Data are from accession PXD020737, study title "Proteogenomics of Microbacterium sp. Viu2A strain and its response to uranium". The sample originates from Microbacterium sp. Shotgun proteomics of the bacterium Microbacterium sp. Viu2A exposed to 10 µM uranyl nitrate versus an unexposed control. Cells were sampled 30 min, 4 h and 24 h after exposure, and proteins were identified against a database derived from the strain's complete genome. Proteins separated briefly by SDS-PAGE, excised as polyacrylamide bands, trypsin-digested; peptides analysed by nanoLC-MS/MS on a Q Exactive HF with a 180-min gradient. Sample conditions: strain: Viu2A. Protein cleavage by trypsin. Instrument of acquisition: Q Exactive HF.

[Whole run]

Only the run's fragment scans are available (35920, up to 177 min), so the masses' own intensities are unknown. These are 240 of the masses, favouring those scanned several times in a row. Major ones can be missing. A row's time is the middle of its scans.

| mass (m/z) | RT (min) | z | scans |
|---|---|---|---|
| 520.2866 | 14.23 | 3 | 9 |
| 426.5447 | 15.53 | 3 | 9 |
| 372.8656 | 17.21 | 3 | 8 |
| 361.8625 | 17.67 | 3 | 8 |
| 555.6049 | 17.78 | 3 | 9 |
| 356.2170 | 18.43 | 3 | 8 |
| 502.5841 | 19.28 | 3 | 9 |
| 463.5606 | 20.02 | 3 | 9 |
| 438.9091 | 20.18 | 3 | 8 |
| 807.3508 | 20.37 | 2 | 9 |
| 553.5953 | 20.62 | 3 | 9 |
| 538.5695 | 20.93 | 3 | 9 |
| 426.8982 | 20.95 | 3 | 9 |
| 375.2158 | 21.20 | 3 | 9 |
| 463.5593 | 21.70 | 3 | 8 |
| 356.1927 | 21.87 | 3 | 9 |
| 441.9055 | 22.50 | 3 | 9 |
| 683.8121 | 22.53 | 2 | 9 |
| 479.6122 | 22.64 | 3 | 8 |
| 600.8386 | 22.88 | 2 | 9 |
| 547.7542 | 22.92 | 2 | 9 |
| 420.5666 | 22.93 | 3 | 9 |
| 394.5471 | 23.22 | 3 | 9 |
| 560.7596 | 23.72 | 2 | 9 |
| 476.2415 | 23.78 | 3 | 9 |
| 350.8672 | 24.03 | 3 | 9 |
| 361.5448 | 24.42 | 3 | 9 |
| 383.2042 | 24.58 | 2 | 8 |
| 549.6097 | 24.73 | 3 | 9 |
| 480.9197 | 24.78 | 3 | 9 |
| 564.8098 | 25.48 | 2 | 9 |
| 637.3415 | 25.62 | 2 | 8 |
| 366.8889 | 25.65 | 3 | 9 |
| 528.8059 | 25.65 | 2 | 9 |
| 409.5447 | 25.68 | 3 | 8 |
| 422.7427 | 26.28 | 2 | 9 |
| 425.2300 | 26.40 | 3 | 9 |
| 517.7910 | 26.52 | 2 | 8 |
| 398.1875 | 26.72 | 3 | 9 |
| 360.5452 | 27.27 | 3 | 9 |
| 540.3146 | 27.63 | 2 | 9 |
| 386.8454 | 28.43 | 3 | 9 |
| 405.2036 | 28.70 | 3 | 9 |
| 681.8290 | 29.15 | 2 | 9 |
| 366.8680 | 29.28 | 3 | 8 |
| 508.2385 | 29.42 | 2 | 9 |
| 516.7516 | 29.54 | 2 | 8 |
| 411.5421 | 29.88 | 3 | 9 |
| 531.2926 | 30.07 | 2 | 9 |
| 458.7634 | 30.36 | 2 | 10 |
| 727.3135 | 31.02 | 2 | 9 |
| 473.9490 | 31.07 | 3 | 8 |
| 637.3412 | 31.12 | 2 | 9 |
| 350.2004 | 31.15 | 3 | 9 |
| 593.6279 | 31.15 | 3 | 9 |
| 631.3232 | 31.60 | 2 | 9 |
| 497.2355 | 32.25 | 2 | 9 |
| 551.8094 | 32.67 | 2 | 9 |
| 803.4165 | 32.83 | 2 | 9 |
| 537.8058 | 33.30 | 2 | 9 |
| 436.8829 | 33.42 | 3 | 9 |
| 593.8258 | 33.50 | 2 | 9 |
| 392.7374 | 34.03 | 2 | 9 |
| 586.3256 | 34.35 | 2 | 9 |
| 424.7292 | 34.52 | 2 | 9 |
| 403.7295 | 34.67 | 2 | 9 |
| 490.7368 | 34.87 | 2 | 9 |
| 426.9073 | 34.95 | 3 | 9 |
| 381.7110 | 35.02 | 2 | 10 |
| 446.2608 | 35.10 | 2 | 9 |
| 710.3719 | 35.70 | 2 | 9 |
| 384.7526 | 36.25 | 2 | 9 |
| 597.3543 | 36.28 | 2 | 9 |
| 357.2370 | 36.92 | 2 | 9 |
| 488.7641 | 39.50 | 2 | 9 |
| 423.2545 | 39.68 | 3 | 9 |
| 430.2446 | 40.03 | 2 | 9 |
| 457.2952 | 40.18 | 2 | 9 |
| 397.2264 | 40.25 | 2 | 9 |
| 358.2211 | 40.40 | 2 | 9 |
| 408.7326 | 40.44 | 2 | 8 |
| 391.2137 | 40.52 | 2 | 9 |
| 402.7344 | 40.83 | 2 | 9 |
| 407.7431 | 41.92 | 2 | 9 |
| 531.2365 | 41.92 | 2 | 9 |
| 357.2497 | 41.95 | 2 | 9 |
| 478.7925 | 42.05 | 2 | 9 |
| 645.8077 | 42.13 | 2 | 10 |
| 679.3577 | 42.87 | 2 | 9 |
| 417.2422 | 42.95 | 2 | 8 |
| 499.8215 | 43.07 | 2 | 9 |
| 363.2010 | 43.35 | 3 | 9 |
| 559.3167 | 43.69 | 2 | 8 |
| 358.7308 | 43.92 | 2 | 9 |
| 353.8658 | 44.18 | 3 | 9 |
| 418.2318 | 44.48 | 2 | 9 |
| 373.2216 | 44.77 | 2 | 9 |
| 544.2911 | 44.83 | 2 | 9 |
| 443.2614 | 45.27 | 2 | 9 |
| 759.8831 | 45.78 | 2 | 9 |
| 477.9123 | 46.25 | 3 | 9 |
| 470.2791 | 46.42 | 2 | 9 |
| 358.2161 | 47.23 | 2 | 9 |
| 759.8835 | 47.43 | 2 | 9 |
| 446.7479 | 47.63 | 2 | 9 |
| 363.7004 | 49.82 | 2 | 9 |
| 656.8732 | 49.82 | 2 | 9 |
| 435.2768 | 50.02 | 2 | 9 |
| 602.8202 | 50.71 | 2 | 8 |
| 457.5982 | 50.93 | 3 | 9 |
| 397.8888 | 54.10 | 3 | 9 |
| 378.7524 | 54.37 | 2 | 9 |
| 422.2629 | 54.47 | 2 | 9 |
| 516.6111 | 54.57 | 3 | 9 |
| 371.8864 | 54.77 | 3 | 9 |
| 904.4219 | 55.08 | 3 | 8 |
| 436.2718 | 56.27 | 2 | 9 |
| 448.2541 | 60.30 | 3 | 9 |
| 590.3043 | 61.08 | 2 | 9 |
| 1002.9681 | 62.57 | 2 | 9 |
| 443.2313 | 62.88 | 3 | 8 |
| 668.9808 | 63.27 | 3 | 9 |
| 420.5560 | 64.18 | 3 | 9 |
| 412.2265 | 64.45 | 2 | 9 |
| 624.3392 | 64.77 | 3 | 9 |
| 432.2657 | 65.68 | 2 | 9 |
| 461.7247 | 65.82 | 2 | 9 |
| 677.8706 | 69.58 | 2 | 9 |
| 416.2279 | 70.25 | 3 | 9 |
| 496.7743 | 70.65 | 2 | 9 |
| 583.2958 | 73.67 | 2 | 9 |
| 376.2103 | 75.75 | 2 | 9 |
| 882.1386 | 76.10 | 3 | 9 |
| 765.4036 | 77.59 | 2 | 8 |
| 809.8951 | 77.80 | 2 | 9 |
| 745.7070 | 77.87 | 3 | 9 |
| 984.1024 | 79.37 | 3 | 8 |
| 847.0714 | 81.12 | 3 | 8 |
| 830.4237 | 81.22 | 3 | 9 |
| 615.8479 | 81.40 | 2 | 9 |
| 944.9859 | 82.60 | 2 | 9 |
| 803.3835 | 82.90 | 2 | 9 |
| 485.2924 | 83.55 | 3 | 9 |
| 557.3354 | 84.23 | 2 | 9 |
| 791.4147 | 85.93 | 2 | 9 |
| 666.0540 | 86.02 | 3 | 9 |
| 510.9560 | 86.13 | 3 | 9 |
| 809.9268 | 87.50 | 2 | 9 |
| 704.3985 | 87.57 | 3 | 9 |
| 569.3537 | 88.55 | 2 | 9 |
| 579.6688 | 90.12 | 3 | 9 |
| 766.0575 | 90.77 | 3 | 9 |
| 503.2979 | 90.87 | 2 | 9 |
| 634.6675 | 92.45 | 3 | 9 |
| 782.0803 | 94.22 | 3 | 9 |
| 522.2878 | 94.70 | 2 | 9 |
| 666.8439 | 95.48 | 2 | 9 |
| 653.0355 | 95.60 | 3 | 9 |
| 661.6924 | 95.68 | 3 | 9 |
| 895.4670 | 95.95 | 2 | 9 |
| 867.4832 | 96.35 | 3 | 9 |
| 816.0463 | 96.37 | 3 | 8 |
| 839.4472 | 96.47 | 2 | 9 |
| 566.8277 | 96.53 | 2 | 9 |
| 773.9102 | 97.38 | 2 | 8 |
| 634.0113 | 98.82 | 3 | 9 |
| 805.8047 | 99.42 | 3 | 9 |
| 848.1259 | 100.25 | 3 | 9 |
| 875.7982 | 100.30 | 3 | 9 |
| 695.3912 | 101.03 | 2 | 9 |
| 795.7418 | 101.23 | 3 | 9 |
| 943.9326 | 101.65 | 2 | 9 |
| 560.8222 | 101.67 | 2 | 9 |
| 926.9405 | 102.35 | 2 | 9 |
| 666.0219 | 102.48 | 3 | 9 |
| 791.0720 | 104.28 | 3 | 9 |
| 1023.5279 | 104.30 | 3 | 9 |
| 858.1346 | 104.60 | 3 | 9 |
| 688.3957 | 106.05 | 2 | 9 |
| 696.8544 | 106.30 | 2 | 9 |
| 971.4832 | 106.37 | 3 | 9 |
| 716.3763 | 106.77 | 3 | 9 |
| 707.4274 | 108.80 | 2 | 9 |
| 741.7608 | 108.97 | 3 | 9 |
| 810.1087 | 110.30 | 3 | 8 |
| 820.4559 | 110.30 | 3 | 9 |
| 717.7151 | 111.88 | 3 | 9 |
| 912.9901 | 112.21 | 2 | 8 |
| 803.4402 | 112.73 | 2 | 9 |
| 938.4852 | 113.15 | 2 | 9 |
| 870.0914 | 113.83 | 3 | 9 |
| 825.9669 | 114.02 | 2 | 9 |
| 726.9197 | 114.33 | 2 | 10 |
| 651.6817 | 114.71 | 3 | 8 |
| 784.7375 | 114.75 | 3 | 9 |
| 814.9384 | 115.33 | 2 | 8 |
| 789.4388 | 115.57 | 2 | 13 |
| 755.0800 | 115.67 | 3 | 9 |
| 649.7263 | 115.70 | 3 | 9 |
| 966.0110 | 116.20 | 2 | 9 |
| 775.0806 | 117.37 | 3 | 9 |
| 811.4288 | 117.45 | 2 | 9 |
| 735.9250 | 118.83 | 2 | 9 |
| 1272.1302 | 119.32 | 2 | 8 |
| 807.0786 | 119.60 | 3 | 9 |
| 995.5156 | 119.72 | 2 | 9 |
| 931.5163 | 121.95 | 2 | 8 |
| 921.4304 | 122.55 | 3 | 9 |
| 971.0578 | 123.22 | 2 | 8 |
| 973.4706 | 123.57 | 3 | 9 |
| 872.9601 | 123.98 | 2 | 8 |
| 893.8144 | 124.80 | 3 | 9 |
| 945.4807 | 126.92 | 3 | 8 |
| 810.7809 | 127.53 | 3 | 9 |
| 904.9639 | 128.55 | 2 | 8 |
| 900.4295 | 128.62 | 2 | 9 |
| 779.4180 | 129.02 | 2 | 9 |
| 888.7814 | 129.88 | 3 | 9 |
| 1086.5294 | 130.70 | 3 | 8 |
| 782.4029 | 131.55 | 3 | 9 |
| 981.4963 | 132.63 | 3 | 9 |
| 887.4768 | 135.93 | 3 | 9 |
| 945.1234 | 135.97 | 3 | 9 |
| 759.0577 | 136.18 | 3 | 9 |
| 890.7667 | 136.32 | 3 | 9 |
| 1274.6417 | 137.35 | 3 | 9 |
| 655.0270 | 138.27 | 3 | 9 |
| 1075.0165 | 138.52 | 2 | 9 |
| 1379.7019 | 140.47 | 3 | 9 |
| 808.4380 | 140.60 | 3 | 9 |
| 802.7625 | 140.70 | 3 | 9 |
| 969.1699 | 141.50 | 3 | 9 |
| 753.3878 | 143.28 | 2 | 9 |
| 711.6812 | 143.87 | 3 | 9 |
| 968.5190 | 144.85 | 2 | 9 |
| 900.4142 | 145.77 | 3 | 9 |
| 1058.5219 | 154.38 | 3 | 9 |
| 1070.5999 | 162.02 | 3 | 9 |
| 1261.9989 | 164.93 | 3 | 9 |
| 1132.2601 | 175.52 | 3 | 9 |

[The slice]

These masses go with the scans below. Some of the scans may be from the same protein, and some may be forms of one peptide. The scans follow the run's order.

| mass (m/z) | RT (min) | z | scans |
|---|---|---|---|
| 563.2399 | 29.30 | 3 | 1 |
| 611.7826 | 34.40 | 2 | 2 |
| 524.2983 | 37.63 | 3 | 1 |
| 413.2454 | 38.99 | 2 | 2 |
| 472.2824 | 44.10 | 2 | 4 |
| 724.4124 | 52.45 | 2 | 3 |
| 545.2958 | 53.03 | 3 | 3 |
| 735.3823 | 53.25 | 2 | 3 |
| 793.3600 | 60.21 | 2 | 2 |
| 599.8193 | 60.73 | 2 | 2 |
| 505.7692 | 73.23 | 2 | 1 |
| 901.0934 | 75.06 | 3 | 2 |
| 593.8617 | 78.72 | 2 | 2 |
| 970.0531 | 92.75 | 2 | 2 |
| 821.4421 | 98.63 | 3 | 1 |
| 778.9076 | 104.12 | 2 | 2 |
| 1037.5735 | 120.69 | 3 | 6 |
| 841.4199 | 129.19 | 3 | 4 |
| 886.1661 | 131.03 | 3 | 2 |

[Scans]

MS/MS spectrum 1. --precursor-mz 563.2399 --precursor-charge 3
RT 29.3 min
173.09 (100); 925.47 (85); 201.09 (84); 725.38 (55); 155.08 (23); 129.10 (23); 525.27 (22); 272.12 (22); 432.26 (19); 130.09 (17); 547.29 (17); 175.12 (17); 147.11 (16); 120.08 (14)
Shortlist: {"EASAAM[+15.9949]DYESAAHYR": "60%"}
Source protein: UvrABC system protein C (uvrC, A0A4Y3QNL6, Microbacterium testaceum), if the peptide is right
Identified fragments: 175.12 (y1), 201.09 (b2), 173.09 (a2)

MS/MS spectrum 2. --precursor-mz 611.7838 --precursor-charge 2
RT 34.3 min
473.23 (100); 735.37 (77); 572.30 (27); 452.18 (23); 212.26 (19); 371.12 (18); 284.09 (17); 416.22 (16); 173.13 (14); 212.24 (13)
Shortlist: {"EGDSVYVGPDGK": "90%"}
Source protein: FAD-dependent oxidoreductase (NMQ05_14310, A0ACD4B479, Microbacterium maritypicum)
Identified fragments: 416.22 (y4), 473.23 (y5), 572.30 (y6), 735.37 (y7), 284.09 (b3-H2O), 371.12 (b4-H2O)

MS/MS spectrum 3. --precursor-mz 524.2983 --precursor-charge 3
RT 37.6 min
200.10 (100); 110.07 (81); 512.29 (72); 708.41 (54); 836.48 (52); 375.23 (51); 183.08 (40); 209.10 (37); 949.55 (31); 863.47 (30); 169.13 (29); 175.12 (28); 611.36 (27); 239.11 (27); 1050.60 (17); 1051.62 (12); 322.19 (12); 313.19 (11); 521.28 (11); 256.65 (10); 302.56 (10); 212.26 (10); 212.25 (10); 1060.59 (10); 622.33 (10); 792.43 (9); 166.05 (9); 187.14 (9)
Shortlist: {"AQLAHTLGAPVHTVR": "99%"}
Source protein: Malate dehydrogenase (NMQ05_02640, A0ACD4B7D2, Microbacterium maritypicum)
Identified fragments: 175.12 (y1), 375.23 (y3), 512.29 (y4), 256.65 (y4²⁺), 611.36 (y5), 708.41 (y6), 836.48 (y8), 949.55 (y9), 1050.60 (y10), 200.10 (b2), 313.19 (b3), 521.28 (b5), 622.33 (b6), 792.43 (b8), 863.47 (b9), 183.08 (b2-NH3), 209.10 (int(AH)), 239.11 (int(HT)), 322.19 (int(LAH)), 110.07 (imm. H)

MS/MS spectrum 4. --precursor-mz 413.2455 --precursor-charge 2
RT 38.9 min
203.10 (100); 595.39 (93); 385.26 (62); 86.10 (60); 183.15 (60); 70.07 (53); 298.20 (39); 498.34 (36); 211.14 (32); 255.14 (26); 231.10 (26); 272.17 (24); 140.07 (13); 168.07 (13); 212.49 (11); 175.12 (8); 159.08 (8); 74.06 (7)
Shortlist: {"TEPILPR": "99%"}
Source protein: Aromatic amino acid aminotransferase (pat, A0A4Y4B141, Microbacterium maritypicum)
Identified fragments: 175.12 (y1), 272.17 (y2), 385.26 (y3), 498.34 (y4), 595.39 (y5), 298.20 (y5²⁺), 231.10 (b2), 255.14 (y2-NH3), 74.06 (a1), 203.10 (a2), 183.15 (int(PI-CO)), 211.14 (int(PI)), 70.07 (imm. P), 86.10 (imm. L/I)

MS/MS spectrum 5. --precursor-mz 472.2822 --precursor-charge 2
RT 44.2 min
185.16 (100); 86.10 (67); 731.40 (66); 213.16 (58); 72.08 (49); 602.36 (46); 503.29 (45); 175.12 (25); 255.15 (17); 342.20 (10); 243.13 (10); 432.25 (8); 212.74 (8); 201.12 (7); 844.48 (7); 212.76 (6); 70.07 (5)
Shortlist: {"VLEVAASVR": "99%"}
Source protein: Aromatic amino acid aminotransferase (pat, A0A4Y4B141, Microbacterium maritypicum)
Identified fragments: 175.12 (y1), 432.25 (y4), 503.29 (y5), 602.36 (y6), 731.40 (y7), 844.48 (y8), 213.16 (b2), 342.20 (b3), 185.16 (a2), 243.13 (int(LE)), 72.08 (imm. V), 86.10 (imm. L/I)

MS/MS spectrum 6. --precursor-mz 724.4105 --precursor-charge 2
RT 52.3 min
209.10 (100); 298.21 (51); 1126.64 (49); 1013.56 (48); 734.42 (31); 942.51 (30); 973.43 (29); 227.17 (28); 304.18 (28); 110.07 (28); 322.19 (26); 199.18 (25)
Shortlist: {"HAILAHAPVLYSR": "90%"}
Source protein: FAD-dependent oxidoreductase (NMQ05_14310, A0ACD4B479, Microbacterium maritypicum)
Identified fragments: 734.42 (y6), 942.51 (y8), 1013.56 (y9), 1126.64 (y10), 209.10 (b2), 322.19 (b3), 304.18 (b3-H2O), 199.18 (int(IL-CO)), 227.17 (int(IL)), 298.21 (int(AIL)), 110.07 (imm. H)

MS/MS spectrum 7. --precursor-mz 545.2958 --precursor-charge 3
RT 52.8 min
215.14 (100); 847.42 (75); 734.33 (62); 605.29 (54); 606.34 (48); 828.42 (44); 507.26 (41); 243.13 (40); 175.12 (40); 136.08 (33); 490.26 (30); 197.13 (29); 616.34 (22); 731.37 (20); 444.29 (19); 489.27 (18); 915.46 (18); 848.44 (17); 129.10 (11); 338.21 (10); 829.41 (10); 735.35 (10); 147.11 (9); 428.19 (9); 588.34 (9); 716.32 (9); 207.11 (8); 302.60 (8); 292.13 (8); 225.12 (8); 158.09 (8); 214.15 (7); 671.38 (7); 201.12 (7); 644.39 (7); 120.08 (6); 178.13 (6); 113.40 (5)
Shortlist: {"HAGAAVVLSPDGDVVAR": "99%"}
Source protein: Asparaginase (PWF71_09960, A0AAJ5SJS5, Microbacterium maritypicum)
Identified fragments: 175.12 (y1), 444.29 (y4), 616.34 (y6), 731.37 (y7), 828.42 (y8), 915.46 (y9), 507.26 (b6), 606.34 (b7), 158.09 (y1-NH3), 588.34 (b7-H2O)

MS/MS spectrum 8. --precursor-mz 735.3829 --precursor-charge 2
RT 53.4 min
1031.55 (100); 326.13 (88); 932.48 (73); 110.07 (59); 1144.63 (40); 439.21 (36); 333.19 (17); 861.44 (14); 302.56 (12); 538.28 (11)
Shortlist: {"MGHLVASNIVDASR": "90%"}
Source protein: FAD-dependent oxidoreductase (NMQ05_14310, A0ACD4B479, Microbacterium maritypicum)
Identified fragments: 333.19 (y3), 861.44 (y8), 932.48 (y9), 1031.55 (y10), 1144.63 (y11), 326.13 (b3), 439.21 (b4), 538.28 (b5), 110.07 (imm. H)

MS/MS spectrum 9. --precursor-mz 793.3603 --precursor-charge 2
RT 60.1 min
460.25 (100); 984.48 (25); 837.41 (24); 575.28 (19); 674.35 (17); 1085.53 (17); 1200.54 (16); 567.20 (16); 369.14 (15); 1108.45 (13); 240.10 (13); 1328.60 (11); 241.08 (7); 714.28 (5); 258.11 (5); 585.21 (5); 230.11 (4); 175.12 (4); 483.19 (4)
Shortlist: {"QEQDTFYVDPTSR": "99%"}
Source protein: a variant or close relative of Phenylalanine--tRNA ligase alpha subunit (pheS, A0A4Y4B6A5, Microbacterium maritypicum)
Identified fragments: 175.12 (y1), 460.25 (y4), 575.28 (y5), 674.35 (y6), 837.41 (y7), 984.48 (y8), 1085.53 (y9), 1200.54 (y10), 1328.60 (y11), 258.11 (b2), 240.10 (b2-H2O), 241.08 (b2-NH3), 369.14 (b3-NH3), 483.19 (b4-H2O), 585.21 (b5-NH3), 1108.45 (b9-H2O), 230.11 (a2)

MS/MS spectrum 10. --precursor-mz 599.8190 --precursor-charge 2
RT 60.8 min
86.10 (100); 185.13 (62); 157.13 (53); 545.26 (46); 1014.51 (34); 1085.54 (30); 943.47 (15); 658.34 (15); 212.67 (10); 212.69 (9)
Shortlist: {"IAAGDLLGPDEK": "90%"}
Source protein: Malate dehydrogenase (NMQ05_02640, A0ACD4B7D2, Microbacterium maritypicum)
Identified fragments: 545.26 (y5), 658.34 (y6), 943.47 (y9), 1014.51 (y10), 1085.54 (y11), 185.13 (b2), 157.13 (a2), 86.10 (imm. L/I)

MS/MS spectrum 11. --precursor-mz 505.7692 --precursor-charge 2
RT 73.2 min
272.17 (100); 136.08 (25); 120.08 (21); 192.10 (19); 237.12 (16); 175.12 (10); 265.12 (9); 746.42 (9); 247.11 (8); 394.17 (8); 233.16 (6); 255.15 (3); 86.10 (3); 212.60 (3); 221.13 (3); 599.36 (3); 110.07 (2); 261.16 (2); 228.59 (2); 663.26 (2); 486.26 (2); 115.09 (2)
Shortlist: {"YTFLVDPR": "99%"}
Source protein: 50S ribosomal protein L23 (rplW, A0ACD4B480, Microbacterium maritypicum)
Identified fragments: 175.12 (y1), 272.17 (y2), 486.26 (y4), 599.36 (y5), 746.42 (y6), 265.12 (b2), 255.15 (y2-NH3), 247.11 (b2-H2O), 394.17 (b3-H2O), 237.12 (a2), 233.16 (int(FL-CO)), 261.16 (int(FL)), 86.10 (imm. L/I), 120.08 (imm. F), 136.08 (imm. Y)

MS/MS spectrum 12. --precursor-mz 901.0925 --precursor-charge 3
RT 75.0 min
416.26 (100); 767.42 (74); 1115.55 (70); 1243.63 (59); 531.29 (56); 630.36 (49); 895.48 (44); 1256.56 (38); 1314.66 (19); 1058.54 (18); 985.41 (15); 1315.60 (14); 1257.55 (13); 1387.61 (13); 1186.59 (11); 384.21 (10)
Shortlist: {"TAVGPIHFAC[+57.0215]SDMAGAGYQHVDGAIR": "90%"}
Source protein: FAD-dependent oxidoreductase (NMQ05_14310, A0ACD4B479, Microbacterium maritypicum)
Identified fragments: 416.26 (y4), 531.29 (y5), 630.36 (y6), 767.42 (y7), 384.21 (y7²⁺), 895.48 (y8), 1058.54 (y9), 1115.55 (y10), 1186.59 (y11), 1243.63 (y12), 1314.66 (y13), 1256.56 (b12), 1387.61 (b13)

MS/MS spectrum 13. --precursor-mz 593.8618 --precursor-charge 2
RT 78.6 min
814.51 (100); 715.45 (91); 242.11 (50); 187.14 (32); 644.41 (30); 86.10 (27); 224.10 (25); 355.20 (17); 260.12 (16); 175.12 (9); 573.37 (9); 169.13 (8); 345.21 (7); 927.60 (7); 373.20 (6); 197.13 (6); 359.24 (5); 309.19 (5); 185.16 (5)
Shortlist: {"ASTIVAATLLAR": "99%"}
Source protein: Asparaginase (PWF71_09960, A0AAJ5SJS5, Microbacterium maritypicum)
Identified fragments: 175.12 (y1), 359.24 (y3), 573.37 (y5), 644.41 (y6), 715.45 (y7), 814.51 (y8), 927.60 (y9), 260.12 (b3), 373.20 (b4), 242.11 (b3-H2O), 355.20 (b4-H2O), 345.21 (a4), 86.10 (imm. L/I)

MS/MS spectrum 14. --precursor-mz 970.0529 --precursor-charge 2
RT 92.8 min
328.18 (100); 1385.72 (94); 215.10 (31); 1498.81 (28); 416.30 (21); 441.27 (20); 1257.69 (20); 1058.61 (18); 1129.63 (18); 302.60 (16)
Shortlist: {"DVLIIGAGAAGLTAANDLRK": "90%"}
Source protein: FAD-dependent oxidoreductase (NMQ05_14310, A0ACD4B479, Microbacterium maritypicum)
Identified fragments: 416.30 (y3), 1058.61 (y10), 1129.63 (y11), 1257.69 (y13), 1498.81 (y16), 215.10 (b2), 328.18 (b3), 441.27 (b4)

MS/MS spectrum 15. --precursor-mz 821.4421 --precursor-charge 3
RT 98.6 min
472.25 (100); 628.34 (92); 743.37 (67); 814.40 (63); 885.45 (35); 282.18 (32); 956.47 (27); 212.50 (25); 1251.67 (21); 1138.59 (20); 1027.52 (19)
Shortlist: {"VTVVGNPANTNALIAAAAADGVPAER": "90%"}
Source protein: Malate dehydrogenase (NMQ05_02640, A0ACD4B7D2, Microbacterium maritypicum)
Identified fragments: 472.25 (y4), 628.34 (y6), 743.37 (y7), 814.40 (y8), 885.45 (y9), 956.47 (y10), 1027.52 (y11), 1138.59 (b12), 1251.67 (b13), 282.18 (b3-H2O)

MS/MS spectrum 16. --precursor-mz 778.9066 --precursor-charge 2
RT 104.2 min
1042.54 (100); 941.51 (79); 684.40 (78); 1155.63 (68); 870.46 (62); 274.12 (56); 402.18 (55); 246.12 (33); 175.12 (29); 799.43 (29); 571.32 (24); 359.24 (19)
Shortlist: {"SWQLTAADLPDLAR": "99%"}
Source protein: DUF917 domain-containing protein (NMQ05_03460, A0ACD4B810, Microbacterium maritypicum)
Identified fragments: 175.12 (y1), 359.24 (y3), 571.32 (y5), 684.40 (y6), 799.43 (y7), 870.46 (y8), 941.51 (y9), 1042.54 (y10), 1155.63 (y11), 274.12 (b2), 402.18 (b3), 246.12 (a2)

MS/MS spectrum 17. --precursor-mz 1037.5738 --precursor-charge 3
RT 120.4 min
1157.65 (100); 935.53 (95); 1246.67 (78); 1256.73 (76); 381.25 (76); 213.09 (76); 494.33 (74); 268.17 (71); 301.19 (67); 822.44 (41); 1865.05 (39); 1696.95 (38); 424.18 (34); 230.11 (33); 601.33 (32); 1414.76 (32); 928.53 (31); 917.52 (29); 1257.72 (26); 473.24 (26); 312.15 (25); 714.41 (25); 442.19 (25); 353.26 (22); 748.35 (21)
Shortlist: {"APDGTPGIIIPDVPAPTEIVTQTLIKGDGPK": "90%"}
Source protein: Uncharacterized protein (NMQ05_09175, A0ACD4BBW7, Microbacterium maritypicum)
Identified fragments: 301.19 (y3), 473.24 (y5), 601.33 (y6), 714.41 (y7), 928.53 (y9), 1157.65 (y11), 1256.73 (y12), 1696.95 (y16), 1865.05 (y18), 442.19 (b5), 822.44 (b9), 935.53 (b10), 1246.67 (b13), 1414.76 (b15), 424.18 (b5-H2O), 917.52 (b10-H2O), 213.09 (int(PD)), 230.11 (int(TQ)), 268.17 (int(PGI)), 312.15 (int(PDV)), 381.25 (int(PGII)), 494.33 (int(PGIII))

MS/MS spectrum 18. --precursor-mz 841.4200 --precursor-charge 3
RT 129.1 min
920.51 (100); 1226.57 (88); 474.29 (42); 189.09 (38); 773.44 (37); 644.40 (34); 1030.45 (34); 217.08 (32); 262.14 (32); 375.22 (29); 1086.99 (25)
Shortlist: {"TDEFDATHLPVFTQFEGLVIDK": "90%"}
Source protein: Phenylalanine--tRNA ligase alpha subunit (pheS, A0A4Y4B6A5, Microbacterium maritypicum)
Identified fragments: 262.14 (y2), 375.22 (y3), 474.29 (y4), 644.40 (y6), 773.44 (y7), 920.51 (y8), 217.08 (b2), 1030.45 (b9), 1226.57 (b11), 189.09 (a2)

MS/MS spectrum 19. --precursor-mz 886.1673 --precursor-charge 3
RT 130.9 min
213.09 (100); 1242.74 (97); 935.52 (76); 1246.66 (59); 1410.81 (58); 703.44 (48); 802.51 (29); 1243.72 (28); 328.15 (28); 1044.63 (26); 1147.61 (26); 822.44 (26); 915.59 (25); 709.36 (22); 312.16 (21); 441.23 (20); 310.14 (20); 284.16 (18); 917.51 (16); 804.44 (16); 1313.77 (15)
Compared with scan 17, this peptide measures about 454.22 Da lighter. Recurring here: scan 17's b9, b10 and b13. Moved by the same mass: that scan's y11 to 703.44 (y6 here), y12 to 802.51 (y7 here), y16 to 1242.74 (y11 here), y18 to 1410.81 (y13 here).
Shortlist: {"APDGTPGIIIPDVPAPTEIVTQTLIK": "90%"}
Source protein: Uncharacterized protein (NMQ05_09175, A0ACD4BBW7, Microbacterium maritypicum)
Identified fragments: 703.44 (y6), 802.51 (y7), 915.59 (y8), 1044.63 (y9), 1242.74 (y11), 1313.77 (y12), 1410.81 (y13), 709.36 (b8), 822.44 (b9), 935.52 (b10), 1147.61 (b12), 1246.66 (b13), 804.44 (b9-H2O), 917.51 (b10-H2O), 213.09 (int(PD)), 310.14 (int(PTE-H2O)), 312.16 (int(PDV)), 328.15 (int(PTE)), 441.23 (int(PTEI))

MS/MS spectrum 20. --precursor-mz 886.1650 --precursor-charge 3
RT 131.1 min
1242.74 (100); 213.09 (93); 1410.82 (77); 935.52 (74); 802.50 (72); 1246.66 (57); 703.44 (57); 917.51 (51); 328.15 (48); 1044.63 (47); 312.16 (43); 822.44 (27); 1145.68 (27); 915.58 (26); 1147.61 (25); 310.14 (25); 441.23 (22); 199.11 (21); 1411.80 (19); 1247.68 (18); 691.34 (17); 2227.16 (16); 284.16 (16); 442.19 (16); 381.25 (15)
The same precursor as scan 19 and at about the same time. Shared peaks include scan 19's b12, b13, y6, y7, y8, y9, y11 and y13.
Shortlist: {"APDGTPGIIIPDVPAPTEIVTQTLIK": "90%"}
Source protein: Uncharacterized protein (NMQ05_09175, A0ACD4BBW7, Microbacterium maritypicum)
Identified fragments: 703.44 (y6), 802.50 (y7), 915.58 (y8), 1044.63 (y9), 1145.68 (y10), 1242.74 (y11), 1410.82 (y13), 442.19 (b5), 822.44 (b9), 935.52 (b10), 1147.61 (b12), 1246.66 (b13), 691.34 (b8-H2O), 917.51 (b10-H2O), 199.11 (int(TP)), 213.09 (int(PD)), 310.14 (int(PTE-H2O)), 312.16 (int(PDV)), 328.15 (int(PTE)), 381.25 (int(PGII)), 441.23 (int(PTEI))

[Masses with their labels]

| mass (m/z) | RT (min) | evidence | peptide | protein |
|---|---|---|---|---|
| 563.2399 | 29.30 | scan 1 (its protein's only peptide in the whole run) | EASAAM[+15.9949]DYESAAHYR (uncertain) | uvrC, if the peptide is right (rests on one peptide) |
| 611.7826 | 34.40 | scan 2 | EGDSVYVGPDGK | FAD-dependent oxidoreductase (A0ACD4B479) |
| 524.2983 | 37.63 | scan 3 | AQLAHTLGAPVHTVR | Malate dehydrogenase (A0ACD4B7D2) |
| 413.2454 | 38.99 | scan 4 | TEPILPR | pat |
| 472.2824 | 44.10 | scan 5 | VLEVAASVR | pat |
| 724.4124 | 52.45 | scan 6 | HAILAHAPVLYSR | FAD-dependent oxidoreductase (A0ACD4B479) |
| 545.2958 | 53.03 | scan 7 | HAGAAVVLSPDGDVVAR | Asparaginase (A0AAJ5SJS5) |
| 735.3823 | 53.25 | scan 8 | MGHLVASNIVDASR | FAD-dependent oxidoreductase (A0ACD4B479) |
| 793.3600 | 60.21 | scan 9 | QEQDTFYVDPTSR | a variant or close relative of pheS |
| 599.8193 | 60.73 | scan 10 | IAAGDLLGPDEK | Malate dehydrogenase (A0ACD4B7D2) |
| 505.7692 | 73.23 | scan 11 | YTFLVDPR | rplW |
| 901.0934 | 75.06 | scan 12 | TAVGPIHFAC[+57.0215]SDMAGAGYQHVDGAIR | FAD-dependent oxidoreductase (A0ACD4B479) |
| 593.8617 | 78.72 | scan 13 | ASTIVAATLLAR | Asparaginase (A0AAJ5SJS5) |
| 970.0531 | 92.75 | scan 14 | DVLIIGAGAAGLTAANDLRK | FAD-dependent oxidoreductase (A0ACD4B479) |
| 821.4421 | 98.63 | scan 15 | VTVVGNPANTNALIAAAAADGVPAER | Malate dehydrogenase (A0ACD4B7D2) |
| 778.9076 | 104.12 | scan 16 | SWQLTAADLPDLAR | DUF917 domain-containing protein (A0ACD4B810) |
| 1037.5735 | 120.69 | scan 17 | APDGTPGIIIPDVPAPTEIVTQTLIKGDGPK | Uncharacterized protein (A0ACD4BBW7) |
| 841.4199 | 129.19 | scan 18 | TDEFDATHLPVFTQFEGLVIDK | pheS |
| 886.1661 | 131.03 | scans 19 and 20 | APDGTPGIIIPDVPAPTEIVTQTLIK | Uncharacterized protein (A0ACD4BBW7) |

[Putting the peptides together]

- Scans 2, 6, 8, 12 and 14: 5 peptides of FAD-dependent oxidoreductase (NMQ05_14310, A0ACD4B479, Microbacterium maritypicum). These scans cover residues 7-26, 85-96, 258-270 and 412-451 of its 460 residues.
- Scans 3, 10 and 15: 3 peptides of Malate dehydrogenase (NMQ05_02640, A0ACD4B7D2, Microbacterium maritypicum). These scans cover residues 22-33, 124-149 and 163-177 of its 329 residues.
- Scans 4 and 5: 2 peptides of Aromatic amino acid aminotransferase (pat, A0A4Y4B141, Microbacterium maritypicum). These scans cover residues 17-23 and 362-370 of its 370 residues.
- Scans 7 and 13: 2 peptides of Asparaginase (PWF71_09960, A0AAJ5SJS5, Microbacterium maritypicum). These scans cover residues 26-42 and 284-295 of its 331 residues.
- Scans 9 and 18: 2 peptides of Phenylalanine--tRNA ligase alpha subunit (pheS, A0A4Y4B6A5, Microbacterium maritypicum) or of its close relatives.
- Scans 17, 19 and 20: 2 peptides of Uncharacterized protein (NMQ05_09175, A0ACD4BBW7, Microbacterium maritypicum). These scans cover residues 197-227 of its 303 residues.